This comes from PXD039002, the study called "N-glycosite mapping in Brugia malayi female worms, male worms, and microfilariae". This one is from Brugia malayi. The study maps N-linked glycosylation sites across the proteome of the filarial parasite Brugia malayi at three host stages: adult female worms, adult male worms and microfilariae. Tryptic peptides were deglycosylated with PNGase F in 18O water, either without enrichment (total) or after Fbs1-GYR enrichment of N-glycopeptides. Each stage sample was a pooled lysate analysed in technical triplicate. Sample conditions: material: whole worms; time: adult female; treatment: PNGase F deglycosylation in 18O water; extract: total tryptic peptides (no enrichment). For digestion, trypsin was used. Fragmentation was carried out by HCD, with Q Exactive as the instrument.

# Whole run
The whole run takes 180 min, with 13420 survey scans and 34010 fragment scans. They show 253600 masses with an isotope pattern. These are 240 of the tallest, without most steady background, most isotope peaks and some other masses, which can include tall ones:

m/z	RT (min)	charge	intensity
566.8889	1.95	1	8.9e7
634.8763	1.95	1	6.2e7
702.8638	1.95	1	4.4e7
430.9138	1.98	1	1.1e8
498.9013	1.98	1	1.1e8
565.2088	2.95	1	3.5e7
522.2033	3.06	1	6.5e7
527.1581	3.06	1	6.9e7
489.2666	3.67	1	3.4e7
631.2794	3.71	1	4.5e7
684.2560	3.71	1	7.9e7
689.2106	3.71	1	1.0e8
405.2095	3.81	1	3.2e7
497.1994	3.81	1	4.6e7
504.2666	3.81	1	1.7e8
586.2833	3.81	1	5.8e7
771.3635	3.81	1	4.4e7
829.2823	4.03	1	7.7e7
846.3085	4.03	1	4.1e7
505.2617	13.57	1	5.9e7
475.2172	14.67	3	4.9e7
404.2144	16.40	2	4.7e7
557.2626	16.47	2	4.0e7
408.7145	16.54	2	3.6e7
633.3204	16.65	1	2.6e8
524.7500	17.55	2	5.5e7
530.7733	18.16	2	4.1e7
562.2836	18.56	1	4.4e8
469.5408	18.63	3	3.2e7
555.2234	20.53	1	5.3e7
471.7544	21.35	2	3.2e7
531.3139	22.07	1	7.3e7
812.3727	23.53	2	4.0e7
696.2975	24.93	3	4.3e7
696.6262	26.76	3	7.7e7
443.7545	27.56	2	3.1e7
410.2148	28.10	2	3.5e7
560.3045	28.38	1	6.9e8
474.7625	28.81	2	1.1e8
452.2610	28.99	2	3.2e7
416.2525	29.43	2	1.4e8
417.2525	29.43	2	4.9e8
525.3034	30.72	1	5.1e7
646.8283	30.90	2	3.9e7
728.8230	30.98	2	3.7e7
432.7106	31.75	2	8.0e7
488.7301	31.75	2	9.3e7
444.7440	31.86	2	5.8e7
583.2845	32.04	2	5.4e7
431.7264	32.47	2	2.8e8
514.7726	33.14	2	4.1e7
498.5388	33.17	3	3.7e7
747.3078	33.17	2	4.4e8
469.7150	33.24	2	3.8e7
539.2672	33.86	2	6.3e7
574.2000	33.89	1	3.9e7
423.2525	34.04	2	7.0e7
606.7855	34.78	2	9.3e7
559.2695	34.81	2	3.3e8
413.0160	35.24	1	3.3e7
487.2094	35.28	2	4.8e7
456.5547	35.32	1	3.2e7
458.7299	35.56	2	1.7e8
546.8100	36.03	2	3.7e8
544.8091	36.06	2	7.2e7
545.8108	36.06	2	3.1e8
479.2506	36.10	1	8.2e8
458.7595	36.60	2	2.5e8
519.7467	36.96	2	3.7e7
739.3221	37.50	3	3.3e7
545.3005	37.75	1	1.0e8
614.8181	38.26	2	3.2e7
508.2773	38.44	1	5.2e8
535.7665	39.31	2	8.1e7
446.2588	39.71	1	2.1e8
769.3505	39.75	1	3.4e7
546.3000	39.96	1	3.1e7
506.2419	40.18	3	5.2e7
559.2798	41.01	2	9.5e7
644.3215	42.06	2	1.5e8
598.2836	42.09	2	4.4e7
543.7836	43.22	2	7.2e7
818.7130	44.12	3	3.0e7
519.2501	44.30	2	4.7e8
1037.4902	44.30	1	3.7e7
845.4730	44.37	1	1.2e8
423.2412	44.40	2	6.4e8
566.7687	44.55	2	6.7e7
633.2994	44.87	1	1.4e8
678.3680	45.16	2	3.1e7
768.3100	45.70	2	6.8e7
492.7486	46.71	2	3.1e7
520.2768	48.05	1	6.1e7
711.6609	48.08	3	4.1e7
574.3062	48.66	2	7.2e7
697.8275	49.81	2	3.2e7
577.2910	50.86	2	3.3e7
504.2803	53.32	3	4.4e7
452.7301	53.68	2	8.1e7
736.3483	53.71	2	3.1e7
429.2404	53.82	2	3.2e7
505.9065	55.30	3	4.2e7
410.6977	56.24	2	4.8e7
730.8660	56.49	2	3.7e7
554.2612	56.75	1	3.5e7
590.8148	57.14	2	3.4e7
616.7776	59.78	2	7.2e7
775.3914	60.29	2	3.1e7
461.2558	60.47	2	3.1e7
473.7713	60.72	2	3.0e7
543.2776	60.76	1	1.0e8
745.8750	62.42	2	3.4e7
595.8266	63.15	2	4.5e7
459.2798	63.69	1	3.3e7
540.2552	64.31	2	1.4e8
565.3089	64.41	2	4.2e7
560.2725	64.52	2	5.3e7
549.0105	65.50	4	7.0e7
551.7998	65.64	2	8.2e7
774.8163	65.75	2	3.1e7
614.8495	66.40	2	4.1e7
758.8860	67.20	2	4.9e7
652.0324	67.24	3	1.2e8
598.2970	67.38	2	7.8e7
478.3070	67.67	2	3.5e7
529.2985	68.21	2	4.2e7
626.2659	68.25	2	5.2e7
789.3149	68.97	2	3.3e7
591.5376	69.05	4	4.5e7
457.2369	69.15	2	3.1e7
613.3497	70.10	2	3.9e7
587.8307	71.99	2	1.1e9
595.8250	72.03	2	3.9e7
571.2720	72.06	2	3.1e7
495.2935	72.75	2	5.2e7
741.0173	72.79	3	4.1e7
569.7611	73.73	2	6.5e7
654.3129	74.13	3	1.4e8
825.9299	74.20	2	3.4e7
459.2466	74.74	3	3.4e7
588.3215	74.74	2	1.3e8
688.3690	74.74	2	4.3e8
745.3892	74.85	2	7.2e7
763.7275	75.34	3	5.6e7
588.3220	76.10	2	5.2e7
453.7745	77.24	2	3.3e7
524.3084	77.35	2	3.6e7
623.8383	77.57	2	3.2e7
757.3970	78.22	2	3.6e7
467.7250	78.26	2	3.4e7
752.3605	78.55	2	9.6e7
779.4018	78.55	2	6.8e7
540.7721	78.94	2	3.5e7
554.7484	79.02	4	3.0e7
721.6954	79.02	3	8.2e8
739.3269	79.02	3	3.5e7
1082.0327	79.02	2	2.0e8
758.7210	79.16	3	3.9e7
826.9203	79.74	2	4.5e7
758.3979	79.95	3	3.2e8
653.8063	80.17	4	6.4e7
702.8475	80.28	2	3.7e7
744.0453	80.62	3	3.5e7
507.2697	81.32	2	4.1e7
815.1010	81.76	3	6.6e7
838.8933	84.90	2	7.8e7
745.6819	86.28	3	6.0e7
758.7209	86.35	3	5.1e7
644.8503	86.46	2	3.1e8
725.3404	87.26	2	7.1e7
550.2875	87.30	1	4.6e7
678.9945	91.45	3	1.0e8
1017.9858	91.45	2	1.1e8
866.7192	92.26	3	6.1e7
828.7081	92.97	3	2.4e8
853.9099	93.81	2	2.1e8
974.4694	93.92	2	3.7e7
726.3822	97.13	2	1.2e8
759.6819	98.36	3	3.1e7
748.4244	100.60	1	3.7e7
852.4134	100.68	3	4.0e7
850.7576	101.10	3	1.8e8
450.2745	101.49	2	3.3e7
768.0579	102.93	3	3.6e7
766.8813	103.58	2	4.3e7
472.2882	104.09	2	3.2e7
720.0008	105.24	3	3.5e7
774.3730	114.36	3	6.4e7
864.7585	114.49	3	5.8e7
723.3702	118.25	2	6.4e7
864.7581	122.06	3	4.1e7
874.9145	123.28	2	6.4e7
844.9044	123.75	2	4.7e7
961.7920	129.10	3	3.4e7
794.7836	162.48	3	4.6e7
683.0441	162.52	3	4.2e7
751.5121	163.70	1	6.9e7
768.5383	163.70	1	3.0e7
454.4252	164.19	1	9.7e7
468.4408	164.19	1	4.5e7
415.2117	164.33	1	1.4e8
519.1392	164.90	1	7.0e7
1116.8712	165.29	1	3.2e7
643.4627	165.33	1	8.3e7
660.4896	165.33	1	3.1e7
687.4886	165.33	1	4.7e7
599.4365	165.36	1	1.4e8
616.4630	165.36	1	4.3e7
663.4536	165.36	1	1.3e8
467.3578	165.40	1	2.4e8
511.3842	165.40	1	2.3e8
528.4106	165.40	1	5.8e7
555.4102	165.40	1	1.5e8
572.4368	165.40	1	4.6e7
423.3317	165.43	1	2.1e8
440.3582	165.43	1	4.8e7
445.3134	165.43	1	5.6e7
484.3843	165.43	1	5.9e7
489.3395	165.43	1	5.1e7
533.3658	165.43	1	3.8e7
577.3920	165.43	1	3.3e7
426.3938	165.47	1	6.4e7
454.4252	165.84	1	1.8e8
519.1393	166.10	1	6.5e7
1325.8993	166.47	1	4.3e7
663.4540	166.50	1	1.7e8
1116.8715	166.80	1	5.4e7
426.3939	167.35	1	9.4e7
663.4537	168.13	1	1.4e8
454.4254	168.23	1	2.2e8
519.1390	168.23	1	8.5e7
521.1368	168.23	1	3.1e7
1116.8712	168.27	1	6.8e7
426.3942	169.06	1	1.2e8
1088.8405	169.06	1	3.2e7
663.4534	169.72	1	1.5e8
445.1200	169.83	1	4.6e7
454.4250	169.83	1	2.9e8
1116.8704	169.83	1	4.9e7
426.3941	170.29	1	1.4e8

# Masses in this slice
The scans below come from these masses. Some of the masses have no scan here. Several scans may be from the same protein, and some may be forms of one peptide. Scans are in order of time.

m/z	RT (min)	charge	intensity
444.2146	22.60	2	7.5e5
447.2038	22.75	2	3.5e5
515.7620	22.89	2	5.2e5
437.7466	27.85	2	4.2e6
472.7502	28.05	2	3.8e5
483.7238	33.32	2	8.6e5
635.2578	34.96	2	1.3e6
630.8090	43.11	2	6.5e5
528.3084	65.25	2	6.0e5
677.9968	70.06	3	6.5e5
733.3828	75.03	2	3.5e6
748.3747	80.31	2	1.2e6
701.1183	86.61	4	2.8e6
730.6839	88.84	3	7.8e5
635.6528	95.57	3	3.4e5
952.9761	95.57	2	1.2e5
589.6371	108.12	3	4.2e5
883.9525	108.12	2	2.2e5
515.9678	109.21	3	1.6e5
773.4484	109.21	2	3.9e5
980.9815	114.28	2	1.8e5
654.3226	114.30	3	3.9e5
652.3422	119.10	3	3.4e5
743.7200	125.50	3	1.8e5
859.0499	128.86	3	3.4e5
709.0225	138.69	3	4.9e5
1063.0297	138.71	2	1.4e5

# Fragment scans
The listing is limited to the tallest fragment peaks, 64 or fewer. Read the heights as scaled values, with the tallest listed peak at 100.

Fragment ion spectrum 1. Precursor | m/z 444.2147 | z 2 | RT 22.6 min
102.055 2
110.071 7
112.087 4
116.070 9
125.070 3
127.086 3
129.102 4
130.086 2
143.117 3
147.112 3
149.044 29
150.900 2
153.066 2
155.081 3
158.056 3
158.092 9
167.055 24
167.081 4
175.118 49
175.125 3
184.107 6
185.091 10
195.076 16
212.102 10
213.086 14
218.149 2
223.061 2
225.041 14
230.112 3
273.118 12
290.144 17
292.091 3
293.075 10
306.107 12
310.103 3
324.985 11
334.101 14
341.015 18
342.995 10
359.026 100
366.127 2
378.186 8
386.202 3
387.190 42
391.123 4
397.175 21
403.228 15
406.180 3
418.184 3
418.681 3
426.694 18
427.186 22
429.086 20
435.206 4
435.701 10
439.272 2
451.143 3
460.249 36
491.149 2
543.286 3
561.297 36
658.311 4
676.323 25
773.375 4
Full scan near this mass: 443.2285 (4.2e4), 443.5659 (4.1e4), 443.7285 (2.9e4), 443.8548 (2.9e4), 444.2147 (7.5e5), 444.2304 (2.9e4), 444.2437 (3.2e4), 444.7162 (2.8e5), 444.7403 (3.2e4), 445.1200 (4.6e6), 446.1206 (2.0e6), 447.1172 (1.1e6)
Candidates, best first:
1. NPDTGLDR	99%
Assigned peaks:
112.087	imm R-NH3
158.092	y1-NH3
175.118	y1
184.107	a2
185.091	internal PD-CO
195.076	b2-NH3
212.102	b2
213.086	internal PD
273.118	y2-NH3
290.144	y2
310.103	b3-NH3
378.186	y7-H2O²⁺
386.202	y3-NH3
387.190	y7²⁺
403.228	y3
435.206	parent-H2O²⁺
435.701	parent-NH3²⁺
460.249	y4
543.286	y5-H2O
561.297	y5
658.311	y6-H2O
676.323	y6
773.375	y7

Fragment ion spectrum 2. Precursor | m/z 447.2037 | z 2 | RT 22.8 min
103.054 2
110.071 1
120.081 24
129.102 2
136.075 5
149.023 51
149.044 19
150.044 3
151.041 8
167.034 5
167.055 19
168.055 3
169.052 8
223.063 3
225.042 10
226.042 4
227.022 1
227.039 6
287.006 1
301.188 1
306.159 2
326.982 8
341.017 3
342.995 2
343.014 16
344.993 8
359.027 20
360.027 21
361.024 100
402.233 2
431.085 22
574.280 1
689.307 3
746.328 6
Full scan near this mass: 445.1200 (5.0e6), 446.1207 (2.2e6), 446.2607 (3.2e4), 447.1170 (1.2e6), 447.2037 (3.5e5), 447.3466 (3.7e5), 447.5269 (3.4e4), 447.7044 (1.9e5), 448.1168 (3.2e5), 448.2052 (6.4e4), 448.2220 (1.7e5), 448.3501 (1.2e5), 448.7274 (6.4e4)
Candidates, best first:
1. FGDGDTGPK	90%
Assigned peaks:
120.081	imm F
129.102	y1-H2O
301.188	y3
402.233	y4
574.280	y6
689.307	y7
746.328	y8

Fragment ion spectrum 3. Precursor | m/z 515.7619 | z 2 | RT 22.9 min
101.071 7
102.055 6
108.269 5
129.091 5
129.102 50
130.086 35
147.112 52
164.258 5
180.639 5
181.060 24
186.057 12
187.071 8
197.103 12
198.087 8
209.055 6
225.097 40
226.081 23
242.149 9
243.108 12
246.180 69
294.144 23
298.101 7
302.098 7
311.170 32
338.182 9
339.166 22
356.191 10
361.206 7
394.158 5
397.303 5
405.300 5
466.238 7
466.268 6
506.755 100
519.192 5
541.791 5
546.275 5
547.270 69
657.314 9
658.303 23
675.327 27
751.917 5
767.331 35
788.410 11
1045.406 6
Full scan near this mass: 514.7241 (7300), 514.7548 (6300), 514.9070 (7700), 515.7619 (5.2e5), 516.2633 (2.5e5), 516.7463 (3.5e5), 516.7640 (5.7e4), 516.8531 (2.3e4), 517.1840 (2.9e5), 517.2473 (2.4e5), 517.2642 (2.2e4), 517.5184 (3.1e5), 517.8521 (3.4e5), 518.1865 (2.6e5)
Candidates, best first:
1. QNIQGEDVK	99%
Assigned peaks:
101.071	a1
102.055	imm E
129.102	y1-H2O
130.086	y1-NH3
147.112	y1
187.071	internal GE
225.097	b2-H2O
226.081	b2-NH3
242.149	internal IQ
243.108	b2
246.180	y2
302.098	internal GED
338.182	b3-H2O
339.166	b3-NH3
356.191	b3
361.206	y3
466.238	b4-H2O
506.755	parent-H2O²⁺
547.270	y5
657.314	y6-H2O
658.303	y6-NH3
675.327	y6
767.331	b7-H2O
788.410	y7

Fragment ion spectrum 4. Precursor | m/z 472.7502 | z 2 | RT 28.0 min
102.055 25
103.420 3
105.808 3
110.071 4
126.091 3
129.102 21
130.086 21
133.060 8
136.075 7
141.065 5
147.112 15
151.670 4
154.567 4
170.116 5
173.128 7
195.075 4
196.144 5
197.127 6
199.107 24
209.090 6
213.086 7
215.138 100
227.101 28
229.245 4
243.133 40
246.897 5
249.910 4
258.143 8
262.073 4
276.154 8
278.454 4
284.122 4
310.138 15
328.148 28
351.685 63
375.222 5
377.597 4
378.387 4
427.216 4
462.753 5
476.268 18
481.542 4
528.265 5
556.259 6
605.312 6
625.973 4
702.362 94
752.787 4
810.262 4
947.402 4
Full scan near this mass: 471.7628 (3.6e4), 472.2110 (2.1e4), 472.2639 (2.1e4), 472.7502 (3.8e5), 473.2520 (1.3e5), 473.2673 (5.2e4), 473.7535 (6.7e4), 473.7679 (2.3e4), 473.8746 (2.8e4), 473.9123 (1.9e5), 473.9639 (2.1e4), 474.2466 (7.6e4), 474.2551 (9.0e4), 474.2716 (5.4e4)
Candidates, best first:
1. IEPETVEK	99%
Assigned peaks:
102.055	imm E
129.102	y1-H2O
130.086	y1-NH3
147.112	y1
199.107	internal EP-CO
209.090	internal EP-H2O
215.138	a2
227.101	internal EP
243.133	b2
258.143	y2-H2O
276.154	y2
310.138	internal PET-H2O
328.148	internal PET
351.685	y6²⁺
375.222	y3
427.216	internal PETV
476.268	y4
556.259	internal PETVE
605.312	y5
702.362	y6

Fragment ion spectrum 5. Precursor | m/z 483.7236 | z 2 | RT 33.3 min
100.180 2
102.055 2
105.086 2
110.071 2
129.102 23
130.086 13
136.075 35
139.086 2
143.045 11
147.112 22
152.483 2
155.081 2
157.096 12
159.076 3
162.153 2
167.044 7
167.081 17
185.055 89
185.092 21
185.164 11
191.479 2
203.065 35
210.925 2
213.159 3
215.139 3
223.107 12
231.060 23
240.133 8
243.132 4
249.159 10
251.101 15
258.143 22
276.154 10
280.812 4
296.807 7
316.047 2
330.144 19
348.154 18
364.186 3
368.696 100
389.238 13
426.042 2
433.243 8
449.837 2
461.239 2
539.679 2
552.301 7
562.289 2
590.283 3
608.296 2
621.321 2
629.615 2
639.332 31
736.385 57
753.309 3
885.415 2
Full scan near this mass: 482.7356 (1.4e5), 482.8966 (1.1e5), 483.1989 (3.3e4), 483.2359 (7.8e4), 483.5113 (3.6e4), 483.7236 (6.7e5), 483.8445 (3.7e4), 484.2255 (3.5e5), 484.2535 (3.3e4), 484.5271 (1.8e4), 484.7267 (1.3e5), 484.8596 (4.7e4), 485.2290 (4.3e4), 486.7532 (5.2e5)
Candidates, best first:
1. DDPSYIEK	99%
Assigned peaks:
102.055	imm E
129.102	y1-H2O
130.086	y1-NH3
136.075	imm Y
147.112	y1
157.096	internal PS-CO
167.081	internal PS-H2O
185.092	internal PS
203.065	a2
215.139	internal IE-CO
223.107	internal SY-CO
231.060	b2
243.132	internal IE
251.101	internal SY
258.143	y2-H2O
276.154	y2
330.144	internal PSY-H2O
348.154	internal PSY
364.186	internal SYI
368.696	y6²⁺
389.238	y3
461.239	internal PSYI
552.301	y4
590.283	internal PSYIE
621.321	y5-H2O
639.332	y5
736.385	y6

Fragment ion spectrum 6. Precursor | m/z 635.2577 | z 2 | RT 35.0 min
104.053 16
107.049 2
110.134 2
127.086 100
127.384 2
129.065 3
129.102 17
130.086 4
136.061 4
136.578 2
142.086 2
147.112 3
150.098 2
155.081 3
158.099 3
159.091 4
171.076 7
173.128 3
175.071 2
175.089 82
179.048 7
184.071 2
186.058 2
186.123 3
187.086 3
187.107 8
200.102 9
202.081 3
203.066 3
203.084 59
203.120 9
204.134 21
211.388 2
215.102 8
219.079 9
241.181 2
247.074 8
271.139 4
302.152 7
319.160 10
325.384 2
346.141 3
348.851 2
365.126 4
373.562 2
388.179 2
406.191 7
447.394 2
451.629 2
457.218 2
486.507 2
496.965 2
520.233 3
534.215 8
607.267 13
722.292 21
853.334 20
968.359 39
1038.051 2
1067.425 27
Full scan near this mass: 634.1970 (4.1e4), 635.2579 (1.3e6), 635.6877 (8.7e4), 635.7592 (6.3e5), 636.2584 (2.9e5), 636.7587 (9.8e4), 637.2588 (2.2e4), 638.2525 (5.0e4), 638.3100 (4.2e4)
Candidates, best first:
1. AMVDMDSNSDGK	99%
Assigned peaks:
104.053	imm M
129.102	y1-H2O
130.086	y1-NH3
147.112	y1
175.071	internal DS-CO
175.089	a2
184.071	internal SN-H2O
186.123	y2-H2O
187.107	y2-NH3
202.081	internal SN
203.066	internal DS
203.084	b2
204.134	y2
215.102	internal VD
219.079	internal DM-CO
247.074	internal DM
302.152	b3
319.160	y3
346.141	internal MVD
388.179	y4-H2O
406.191	y4
520.233	y5
534.215	y10²⁺
607.267	y6
722.292	y7
853.334	y8
968.359	y9
1067.425	y10

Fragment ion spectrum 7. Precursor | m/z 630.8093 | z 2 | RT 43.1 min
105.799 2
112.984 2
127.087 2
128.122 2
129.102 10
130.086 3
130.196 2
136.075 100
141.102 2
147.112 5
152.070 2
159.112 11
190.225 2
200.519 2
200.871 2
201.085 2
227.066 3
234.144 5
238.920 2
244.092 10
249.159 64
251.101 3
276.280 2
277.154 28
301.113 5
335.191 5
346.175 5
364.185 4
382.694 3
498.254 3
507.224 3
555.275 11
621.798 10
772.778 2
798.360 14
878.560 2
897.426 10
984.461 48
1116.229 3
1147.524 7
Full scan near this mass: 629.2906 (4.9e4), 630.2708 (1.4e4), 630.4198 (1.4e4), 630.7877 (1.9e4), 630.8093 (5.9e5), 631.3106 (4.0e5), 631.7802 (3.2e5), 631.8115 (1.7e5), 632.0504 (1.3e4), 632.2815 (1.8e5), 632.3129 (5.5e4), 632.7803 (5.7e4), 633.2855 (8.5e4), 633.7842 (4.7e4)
Candidates, best first:
1. IYSVNEGYTSK	99%
Assigned peaks:
129.102	y1-H2O
130.086	y1-NH3
136.075	imm Y
147.112	y1
234.144	y2
244.092	internal NE
249.159	a2
251.101	internal YS
277.154	b2
301.113	internal NEG
335.191	y3
346.175	b3-H2O
364.185	b3
498.254	y4
555.275	y5
621.798	parent-H2O²⁺
798.360	y7
897.426	y8
984.461	y9
1147.524	y10

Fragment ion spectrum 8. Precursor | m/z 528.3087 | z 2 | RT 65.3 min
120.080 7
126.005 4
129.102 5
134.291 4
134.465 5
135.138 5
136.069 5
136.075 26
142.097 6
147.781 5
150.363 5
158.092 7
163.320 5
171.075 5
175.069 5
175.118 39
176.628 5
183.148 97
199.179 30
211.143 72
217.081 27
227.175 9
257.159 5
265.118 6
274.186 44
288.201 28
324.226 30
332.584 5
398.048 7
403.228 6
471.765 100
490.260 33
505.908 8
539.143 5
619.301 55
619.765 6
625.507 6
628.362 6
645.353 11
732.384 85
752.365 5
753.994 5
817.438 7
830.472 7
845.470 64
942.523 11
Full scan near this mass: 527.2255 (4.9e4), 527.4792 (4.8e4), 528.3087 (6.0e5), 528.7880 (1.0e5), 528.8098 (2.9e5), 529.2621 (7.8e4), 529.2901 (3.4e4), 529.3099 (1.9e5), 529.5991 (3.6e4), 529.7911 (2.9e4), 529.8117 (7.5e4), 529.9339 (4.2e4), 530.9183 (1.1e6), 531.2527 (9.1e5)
Candidates, best first:
1. LPLLESEVR	99%
Assigned peaks:
158.092	y1-NH3
175.118	y1
183.148	a2
199.179	internal LL-CO
211.143	b2
217.081	internal ES
227.175	internal LL
257.159	y2-NH3
274.186	y2
324.226	b3
403.228	y3
471.765	y8²⁺
490.260	y4
619.301	y5
732.384	y6
845.470	y7
942.523	y8

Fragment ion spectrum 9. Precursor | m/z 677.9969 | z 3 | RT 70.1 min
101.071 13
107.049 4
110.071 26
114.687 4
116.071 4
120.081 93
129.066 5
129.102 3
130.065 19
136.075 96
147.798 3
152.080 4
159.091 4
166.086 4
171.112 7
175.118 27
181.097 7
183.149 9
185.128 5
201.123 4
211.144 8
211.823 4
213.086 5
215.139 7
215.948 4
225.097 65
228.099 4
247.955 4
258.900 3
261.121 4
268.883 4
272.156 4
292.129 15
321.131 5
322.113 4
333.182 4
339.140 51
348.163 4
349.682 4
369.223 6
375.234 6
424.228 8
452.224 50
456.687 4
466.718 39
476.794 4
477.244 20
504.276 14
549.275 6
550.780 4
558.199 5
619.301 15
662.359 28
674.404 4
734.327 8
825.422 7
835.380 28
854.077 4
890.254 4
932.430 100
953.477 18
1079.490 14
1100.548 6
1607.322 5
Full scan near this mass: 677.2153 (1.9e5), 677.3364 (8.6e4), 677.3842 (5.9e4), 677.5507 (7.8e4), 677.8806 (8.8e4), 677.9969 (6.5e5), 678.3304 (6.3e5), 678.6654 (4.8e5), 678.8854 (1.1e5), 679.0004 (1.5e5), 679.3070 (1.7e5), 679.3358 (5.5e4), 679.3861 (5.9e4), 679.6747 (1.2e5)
Candidates, best first:
1. SHNIPIYQFPTDDETVR	99%
Assigned peaks:
101.071	imm Q
110.071	imm H
120.081	imm F
136.075	imm Y
175.118	y1
183.149	internal IP-CO
201.123	internal TV
211.144	internal IP
225.097	b2
292.129	internal YQ
321.131	b3-H2O
322.113	b3-NH3
339.140	b3
375.234	y3
424.228	a4
452.224	b4
466.718	y8²⁺
477.244	b8²⁺
504.276	y4
549.275	b5
550.780	b9²⁺
558.199	internal PTDDE
619.301	y5
662.359	b6
734.327	y6
825.422	b7
835.380	y7
932.430	y8
953.477	b8
1079.490	y9
1100.548	b9

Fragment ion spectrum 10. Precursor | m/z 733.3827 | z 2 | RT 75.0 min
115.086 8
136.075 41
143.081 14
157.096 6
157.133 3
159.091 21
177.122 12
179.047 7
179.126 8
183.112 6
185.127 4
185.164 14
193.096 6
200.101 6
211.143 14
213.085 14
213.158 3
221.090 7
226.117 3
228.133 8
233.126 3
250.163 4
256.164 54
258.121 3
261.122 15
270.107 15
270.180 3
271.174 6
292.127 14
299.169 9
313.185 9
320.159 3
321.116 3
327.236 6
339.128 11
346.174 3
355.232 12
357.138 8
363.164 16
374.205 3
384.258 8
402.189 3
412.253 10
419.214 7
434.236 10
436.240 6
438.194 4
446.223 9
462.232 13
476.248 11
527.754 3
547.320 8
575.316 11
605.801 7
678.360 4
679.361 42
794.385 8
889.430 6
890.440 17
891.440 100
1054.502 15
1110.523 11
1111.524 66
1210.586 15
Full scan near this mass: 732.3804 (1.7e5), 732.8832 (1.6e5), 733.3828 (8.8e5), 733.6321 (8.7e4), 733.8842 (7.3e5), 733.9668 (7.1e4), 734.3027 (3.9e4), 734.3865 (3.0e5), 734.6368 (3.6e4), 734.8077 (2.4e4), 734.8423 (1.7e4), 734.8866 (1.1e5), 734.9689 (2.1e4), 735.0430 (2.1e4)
Candidates, best first: no peptide assigned

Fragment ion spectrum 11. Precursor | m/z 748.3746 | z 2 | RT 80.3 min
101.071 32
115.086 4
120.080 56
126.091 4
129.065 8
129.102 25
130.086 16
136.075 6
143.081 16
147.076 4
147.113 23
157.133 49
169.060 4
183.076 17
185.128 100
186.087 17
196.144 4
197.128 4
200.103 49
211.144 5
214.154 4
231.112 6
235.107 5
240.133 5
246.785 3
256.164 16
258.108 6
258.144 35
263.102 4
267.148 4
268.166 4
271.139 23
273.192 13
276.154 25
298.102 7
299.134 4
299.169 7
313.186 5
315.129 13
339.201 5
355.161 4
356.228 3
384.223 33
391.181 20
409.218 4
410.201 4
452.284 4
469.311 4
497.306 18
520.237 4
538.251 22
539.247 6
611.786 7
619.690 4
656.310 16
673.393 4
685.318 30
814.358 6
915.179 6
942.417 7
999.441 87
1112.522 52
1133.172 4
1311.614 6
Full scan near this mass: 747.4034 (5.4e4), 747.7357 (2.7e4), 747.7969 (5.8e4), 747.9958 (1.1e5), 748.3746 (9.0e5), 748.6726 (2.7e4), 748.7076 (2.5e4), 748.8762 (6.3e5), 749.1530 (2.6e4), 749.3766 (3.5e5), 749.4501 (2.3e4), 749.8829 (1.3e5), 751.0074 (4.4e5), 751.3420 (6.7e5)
Candidates, best first: no confident match

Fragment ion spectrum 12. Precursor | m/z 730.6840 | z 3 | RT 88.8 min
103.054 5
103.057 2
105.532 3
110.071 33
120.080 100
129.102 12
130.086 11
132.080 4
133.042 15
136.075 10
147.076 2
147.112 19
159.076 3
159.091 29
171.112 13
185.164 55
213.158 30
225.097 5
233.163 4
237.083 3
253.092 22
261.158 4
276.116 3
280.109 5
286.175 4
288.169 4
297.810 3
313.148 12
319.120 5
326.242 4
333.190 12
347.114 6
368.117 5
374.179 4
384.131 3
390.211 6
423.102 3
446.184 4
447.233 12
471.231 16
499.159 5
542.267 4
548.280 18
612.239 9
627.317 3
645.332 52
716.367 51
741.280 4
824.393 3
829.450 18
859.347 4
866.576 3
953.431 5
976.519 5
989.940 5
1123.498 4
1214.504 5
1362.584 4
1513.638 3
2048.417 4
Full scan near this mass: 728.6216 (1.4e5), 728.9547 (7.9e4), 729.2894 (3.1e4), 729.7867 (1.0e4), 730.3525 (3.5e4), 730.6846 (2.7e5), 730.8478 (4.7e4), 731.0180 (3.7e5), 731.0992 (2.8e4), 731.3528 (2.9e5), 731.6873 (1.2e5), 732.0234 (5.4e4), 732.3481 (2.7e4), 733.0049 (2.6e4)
Candidates, best first:
1. VLLMDHDETC[Carbamidomethyl]FIAPTGGWK	99%
Assigned peaks:
110.071	imm H
120.080	imm F
129.102	y1-H2O
130.086	y1-NH3
133.042	imm C(cam)
147.112	y1
159.076	internal TG
159.091	imm W
185.164	a2
213.158	b2
225.097	internal DH-CO
233.163	internal FI-CO
253.092	internal DH
261.158	internal FI
313.148	internal PTGG
326.242	b3
333.190	y2
368.117	internal DHD
384.131	internal MDH
390.211	y3
447.233	y4
499.159	internal MDHD
548.280	y5
627.317	y6-H2O
645.332	y6
716.367	y7
824.393	b7
829.450	y8
953.431	b8
976.519	y9
1214.504	b10

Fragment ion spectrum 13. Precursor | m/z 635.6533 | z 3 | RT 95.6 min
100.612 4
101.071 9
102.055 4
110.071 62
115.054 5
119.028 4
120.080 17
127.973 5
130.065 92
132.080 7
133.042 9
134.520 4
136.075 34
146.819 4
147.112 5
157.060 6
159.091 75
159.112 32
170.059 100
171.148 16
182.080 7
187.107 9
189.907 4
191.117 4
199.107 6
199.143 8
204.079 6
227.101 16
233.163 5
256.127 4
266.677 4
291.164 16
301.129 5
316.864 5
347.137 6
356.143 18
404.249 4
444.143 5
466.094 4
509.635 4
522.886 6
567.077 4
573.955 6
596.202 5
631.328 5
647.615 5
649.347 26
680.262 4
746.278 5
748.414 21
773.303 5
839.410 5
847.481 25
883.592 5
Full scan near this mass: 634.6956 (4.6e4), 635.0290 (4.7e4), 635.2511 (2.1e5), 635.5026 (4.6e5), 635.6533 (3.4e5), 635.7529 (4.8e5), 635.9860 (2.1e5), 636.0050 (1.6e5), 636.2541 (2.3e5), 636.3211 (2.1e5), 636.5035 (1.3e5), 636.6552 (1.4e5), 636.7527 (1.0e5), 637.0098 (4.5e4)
Candidates, best first:
1. SVC[Carbamidomethyl]APEEWVVVSSAIGSK	99%
Assigned peaks:
102.055	imm E
133.042	imm C(cam)
147.112	y1
159.091	imm W
159.112	a2
187.107	b2
291.164	y3
347.137	b3
356.143	internal PEE
404.249	y4
649.347	y7
748.414	y8
773.303	b7
847.481	y9

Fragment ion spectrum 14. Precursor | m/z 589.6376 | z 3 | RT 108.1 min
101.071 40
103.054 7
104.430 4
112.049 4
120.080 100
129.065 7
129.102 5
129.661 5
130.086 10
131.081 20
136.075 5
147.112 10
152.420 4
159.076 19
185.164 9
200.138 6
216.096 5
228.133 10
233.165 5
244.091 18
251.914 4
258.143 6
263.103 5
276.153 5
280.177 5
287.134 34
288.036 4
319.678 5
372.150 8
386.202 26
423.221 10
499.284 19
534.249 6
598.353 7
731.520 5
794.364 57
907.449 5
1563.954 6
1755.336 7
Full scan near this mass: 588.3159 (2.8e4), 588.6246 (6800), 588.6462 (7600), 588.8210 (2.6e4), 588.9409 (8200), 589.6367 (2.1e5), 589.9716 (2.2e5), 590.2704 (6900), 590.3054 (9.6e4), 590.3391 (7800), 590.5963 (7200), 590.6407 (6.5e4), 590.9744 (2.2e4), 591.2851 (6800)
Candidates, best first:
1. SAQVIVDFINEQFEK	99%
Assigned peaks:
101.071	imm Q
120.080	imm F
129.102	y1-H2O
130.086	y1-NH3
131.081	a2
147.112	y1
159.076	b2
200.138	internal QV-CO
216.096	internal NE-CO
228.133	internal QV
244.091	internal NE
258.143	y2-H2O
263.103	internal DF
276.153	y2
287.134	b3
372.150	internal NEQ
386.202	b4
423.221	y3
499.284	b5
534.249	y4-NH3
598.353	b6
794.364	y6
907.449	y7

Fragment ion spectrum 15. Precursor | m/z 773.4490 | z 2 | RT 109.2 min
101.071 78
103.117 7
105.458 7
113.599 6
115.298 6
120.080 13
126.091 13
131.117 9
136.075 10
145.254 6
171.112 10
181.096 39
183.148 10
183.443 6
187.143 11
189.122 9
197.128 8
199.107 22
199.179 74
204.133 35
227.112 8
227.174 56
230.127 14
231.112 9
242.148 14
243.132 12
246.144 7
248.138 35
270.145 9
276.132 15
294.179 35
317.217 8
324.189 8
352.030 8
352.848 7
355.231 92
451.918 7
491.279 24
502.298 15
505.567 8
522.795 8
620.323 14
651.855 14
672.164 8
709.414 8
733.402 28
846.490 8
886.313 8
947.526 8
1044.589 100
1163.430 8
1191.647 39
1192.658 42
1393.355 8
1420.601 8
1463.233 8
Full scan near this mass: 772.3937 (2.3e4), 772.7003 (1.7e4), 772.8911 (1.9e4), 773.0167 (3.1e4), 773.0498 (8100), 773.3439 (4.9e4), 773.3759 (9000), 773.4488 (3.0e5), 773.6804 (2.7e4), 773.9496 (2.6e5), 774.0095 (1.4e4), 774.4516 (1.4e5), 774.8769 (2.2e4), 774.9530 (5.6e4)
Candidates, best first:
1. LLQFPTLIESSLGK	99%
Assigned peaks:
101.071	imm Q
120.080	imm F
171.112	internal LG
181.096	internal PT-H2O
199.107	internal PT
199.179	a2
204.133	y2
227.174	b2
242.148	internal LQ
243.132	internal IE
248.138	internal QF-CO
276.132	internal QF
317.217	y3
355.231	b3
491.279	y5
502.298	b4
522.795	y10²⁺
620.323	y6
651.855	y12-NH3²⁺
733.402	y7
846.490	y8
947.526	y9
1044.589	y10
1191.647	y11
1192.658	y11 13C

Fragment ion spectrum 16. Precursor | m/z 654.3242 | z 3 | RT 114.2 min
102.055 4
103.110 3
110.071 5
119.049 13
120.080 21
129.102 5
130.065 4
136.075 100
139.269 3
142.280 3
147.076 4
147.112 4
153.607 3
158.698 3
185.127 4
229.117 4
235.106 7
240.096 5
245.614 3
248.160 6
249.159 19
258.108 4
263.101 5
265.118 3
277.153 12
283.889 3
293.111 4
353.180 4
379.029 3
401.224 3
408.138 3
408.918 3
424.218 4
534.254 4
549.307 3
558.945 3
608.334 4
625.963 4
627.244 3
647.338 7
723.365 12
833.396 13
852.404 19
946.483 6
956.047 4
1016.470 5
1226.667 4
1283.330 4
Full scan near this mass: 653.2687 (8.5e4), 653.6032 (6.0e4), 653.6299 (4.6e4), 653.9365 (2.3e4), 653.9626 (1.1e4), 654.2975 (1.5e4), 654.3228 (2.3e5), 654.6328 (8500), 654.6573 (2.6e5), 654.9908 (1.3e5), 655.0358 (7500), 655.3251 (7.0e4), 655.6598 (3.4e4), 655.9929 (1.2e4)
Candidates, best first:
1. YLEQIADLYEDFNVTK	99%
Assigned peaks:
102.055	imm E
120.080	imm F
129.102	y1-H2O
136.075	imm Y
147.112	y1
185.127	internal IA
229.117	internal DL
235.106	internal DF-CO
240.096	internal EQ-H2O
248.160	y2
249.159	a2
258.108	internal EQ
263.101	internal DF
265.118	internal YE-CO
277.153	b2
293.111	internal YE
353.180	y6-H2O²⁺
408.138	internal YED
534.254	b4
608.334	y5
647.338	b5
723.365	y6
833.396	b7
852.404	y7
946.483	b8

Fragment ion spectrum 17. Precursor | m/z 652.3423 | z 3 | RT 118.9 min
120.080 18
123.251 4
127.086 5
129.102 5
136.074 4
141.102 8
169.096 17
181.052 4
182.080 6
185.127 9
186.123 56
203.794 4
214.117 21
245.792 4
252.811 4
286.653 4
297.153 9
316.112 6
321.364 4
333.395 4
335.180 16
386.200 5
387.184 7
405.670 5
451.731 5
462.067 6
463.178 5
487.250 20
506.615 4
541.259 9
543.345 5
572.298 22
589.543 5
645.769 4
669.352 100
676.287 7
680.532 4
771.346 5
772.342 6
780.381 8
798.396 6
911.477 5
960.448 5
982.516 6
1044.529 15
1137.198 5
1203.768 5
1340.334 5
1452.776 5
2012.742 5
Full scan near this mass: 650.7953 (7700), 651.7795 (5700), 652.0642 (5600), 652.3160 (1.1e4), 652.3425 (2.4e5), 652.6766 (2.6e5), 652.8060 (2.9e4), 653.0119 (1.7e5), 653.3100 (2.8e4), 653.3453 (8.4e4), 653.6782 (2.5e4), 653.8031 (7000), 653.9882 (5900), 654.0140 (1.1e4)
Candidates, best first:
1. NVFDEAILAALEPPAQEK	90%
Assigned peaks:
120.080	imm F
129.102	y1-H2O
141.102	internal PA-CO
169.096	internal PA
185.127	internal AI
186.123	a2
214.117	b2
286.653	y5²⁺
297.153	internal PAQ
316.112	internal DEA
335.180	y6²⁺
386.200	y3-H2O
387.184	y3-NH3
463.178	internal FDEA
572.298	y5
669.352	y6
676.287	b6
772.342	b7-NH3
780.381	y7-H2O
798.396	y7
911.477	y8
982.516	y9
1044.529	b10

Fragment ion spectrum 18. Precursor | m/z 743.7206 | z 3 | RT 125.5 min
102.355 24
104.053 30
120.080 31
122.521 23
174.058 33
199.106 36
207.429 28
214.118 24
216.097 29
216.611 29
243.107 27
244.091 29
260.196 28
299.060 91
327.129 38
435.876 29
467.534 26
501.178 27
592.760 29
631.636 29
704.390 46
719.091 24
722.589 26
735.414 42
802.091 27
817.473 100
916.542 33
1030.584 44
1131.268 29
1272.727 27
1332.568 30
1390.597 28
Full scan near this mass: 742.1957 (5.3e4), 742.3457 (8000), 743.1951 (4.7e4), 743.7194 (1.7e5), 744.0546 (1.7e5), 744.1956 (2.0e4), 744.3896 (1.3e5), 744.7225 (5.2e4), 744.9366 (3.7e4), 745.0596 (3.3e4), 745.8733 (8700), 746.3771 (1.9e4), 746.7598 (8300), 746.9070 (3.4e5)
Candidates, best first:
1. [Acetyl]-MENTLEPTLQNVINQTTLK	90%
Assigned peaks:
104.053	imm M
174.058	b1
260.196	y2
704.390	y6
735.414	y13²⁺
817.473	y7
916.542	y8
1030.584	y9

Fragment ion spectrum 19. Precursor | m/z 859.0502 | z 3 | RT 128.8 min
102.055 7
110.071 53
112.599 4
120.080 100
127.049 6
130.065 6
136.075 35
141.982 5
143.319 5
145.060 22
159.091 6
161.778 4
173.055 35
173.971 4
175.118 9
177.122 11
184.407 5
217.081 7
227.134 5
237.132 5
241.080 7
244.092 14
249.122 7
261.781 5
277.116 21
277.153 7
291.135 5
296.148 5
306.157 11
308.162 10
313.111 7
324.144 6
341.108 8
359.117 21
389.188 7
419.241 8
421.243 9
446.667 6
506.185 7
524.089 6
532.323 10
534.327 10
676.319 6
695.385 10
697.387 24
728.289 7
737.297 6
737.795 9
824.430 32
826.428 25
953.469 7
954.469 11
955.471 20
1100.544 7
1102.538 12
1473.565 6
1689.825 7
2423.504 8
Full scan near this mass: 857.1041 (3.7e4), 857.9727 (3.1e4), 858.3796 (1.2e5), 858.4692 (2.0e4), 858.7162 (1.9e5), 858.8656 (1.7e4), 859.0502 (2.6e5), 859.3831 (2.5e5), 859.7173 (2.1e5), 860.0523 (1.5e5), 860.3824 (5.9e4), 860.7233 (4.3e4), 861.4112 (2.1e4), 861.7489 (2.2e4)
Candidates, best first: unidentified

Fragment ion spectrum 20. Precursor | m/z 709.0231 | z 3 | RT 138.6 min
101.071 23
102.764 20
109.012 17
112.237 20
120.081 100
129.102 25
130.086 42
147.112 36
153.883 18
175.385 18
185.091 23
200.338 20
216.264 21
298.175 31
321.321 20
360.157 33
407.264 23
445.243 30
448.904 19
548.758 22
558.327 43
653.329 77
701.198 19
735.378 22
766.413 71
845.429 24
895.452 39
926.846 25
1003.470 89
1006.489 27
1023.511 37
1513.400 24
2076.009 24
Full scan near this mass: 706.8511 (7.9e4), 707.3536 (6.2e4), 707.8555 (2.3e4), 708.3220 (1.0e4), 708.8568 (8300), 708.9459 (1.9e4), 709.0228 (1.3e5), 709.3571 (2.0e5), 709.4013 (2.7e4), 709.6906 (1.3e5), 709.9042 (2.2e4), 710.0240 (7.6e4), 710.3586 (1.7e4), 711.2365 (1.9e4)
Candidates, best first:
1. SPLFLGSADDVQELMDFIK	99%
Assigned peaks:
101.071	imm Q
120.081	imm F
129.102	y1-H2O
130.086	y1-NH3
147.112	y1
185.091	b2
298.175	b3
360.157	internal LMD
407.264	y3
445.243	b4
558.327	b5
653.329	y5
766.413	y6
895.452	y7
1003.470	b10
1006.489	y8-NH3
1023.511	y8

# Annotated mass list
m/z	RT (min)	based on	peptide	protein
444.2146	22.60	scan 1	NPDTGLDR	Bm10921, isoform d (A0A1I9G2B2)
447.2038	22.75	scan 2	FGDGDTGPK	Bma-unc-61
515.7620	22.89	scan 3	QNIQGEDVK	bma-fbp-1
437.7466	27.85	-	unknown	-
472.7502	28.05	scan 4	IEPETVEK	Bma-isw-1
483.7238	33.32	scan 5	DDPSYIEK	GTP-binding protein (Q86RA4)
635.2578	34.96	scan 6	AMVDMDSNSDGK	Bm10921, isoform d (A0A1I9G2B2)
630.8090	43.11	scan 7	IYSVNEGYTSK	bma-fbp-1
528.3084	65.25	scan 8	LPLLESEVR	Bm1_42140
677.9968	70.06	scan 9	SHNIPIYQFPTDDETVR	Bma-unc-61
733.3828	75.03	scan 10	unknown	-
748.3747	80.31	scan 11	unknown	-
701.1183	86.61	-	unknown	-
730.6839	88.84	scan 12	VLLMDHDETC[Carbamidomethyl]FIAPTGGWK	Bm10921, isoform d (A0A1I9G2B2)
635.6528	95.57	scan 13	SVC[Carbamidomethyl]APEEWVVVSSAIGSK	Bm10921, isoform d (A0A1I9G2B2)
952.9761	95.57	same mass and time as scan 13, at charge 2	SVC[Carbamidomethyl]APEEWVVVSSAIGSK	Bm10921, isoform d (A0A1I9G2B2)
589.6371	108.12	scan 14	SAQVIVDFINEQFEK	Bma-unc-61
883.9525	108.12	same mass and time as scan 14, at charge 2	SAQVIVDFINEQFEK	Bma-unc-61
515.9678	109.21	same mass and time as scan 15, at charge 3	LLQFPTLIESSLGK	Bm1_42140
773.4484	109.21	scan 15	LLQFPTLIESSLGK	Bm1_42140
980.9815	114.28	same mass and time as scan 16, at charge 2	YLEQIADLYEDFNVTK	Bm1_42140
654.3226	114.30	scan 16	YLEQIADLYEDFNVTK	Bm1_42140
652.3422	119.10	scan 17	NVFDEAILAALEPPAQEK	GTP-binding protein (Q86RA4)
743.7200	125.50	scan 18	[Acetyl]-MENTLEPTLQNVINQTTLK	Bm1_42140
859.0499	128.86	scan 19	unknown	-
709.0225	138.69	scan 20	SPLFLGSADDVQELMDFIK	bma-fbp-1
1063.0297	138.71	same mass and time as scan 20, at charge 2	SPLFLGSADDVQELMDFIK	bma-fbp-1

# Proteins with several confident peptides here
- Scans 1, 6, 12 and 13: 4 peptides of Bm10921, isoform d (Bm10921, A0A1I9G2B2). These scans cover residues 76-93, 125-151 and 184-195 of its 206 residues.
- Scans 2, 9 and 14: 3 peptides of Cell division protein (Bma-unc-61, A0A4E9F1H9). These scans cover residues 331-345, 424-440 and 526-534 of its 622 residues.
- Scans 3, 7 and 20: 3 peptides of Fructose-1,6-bisphosphatase isozyme 2 (bma-fbp-1, A0A0H5S425). These scans cover residues 83-91, 228-238 and 333-351 of its 355 residues.
- Scans 5 and 17: 2 peptides of GTP-binding protein (Q86RA4). These scans cover residues 121-128 and 167-184 of its 191 residues.
- Scans 8, 15, 16 and 18: 4 peptides of ATPase ASNA1 homolog (Bm1_42140, A8Q3T2). These scans cover residues 2-20, 161-174 and 291-315 of its 344 residues.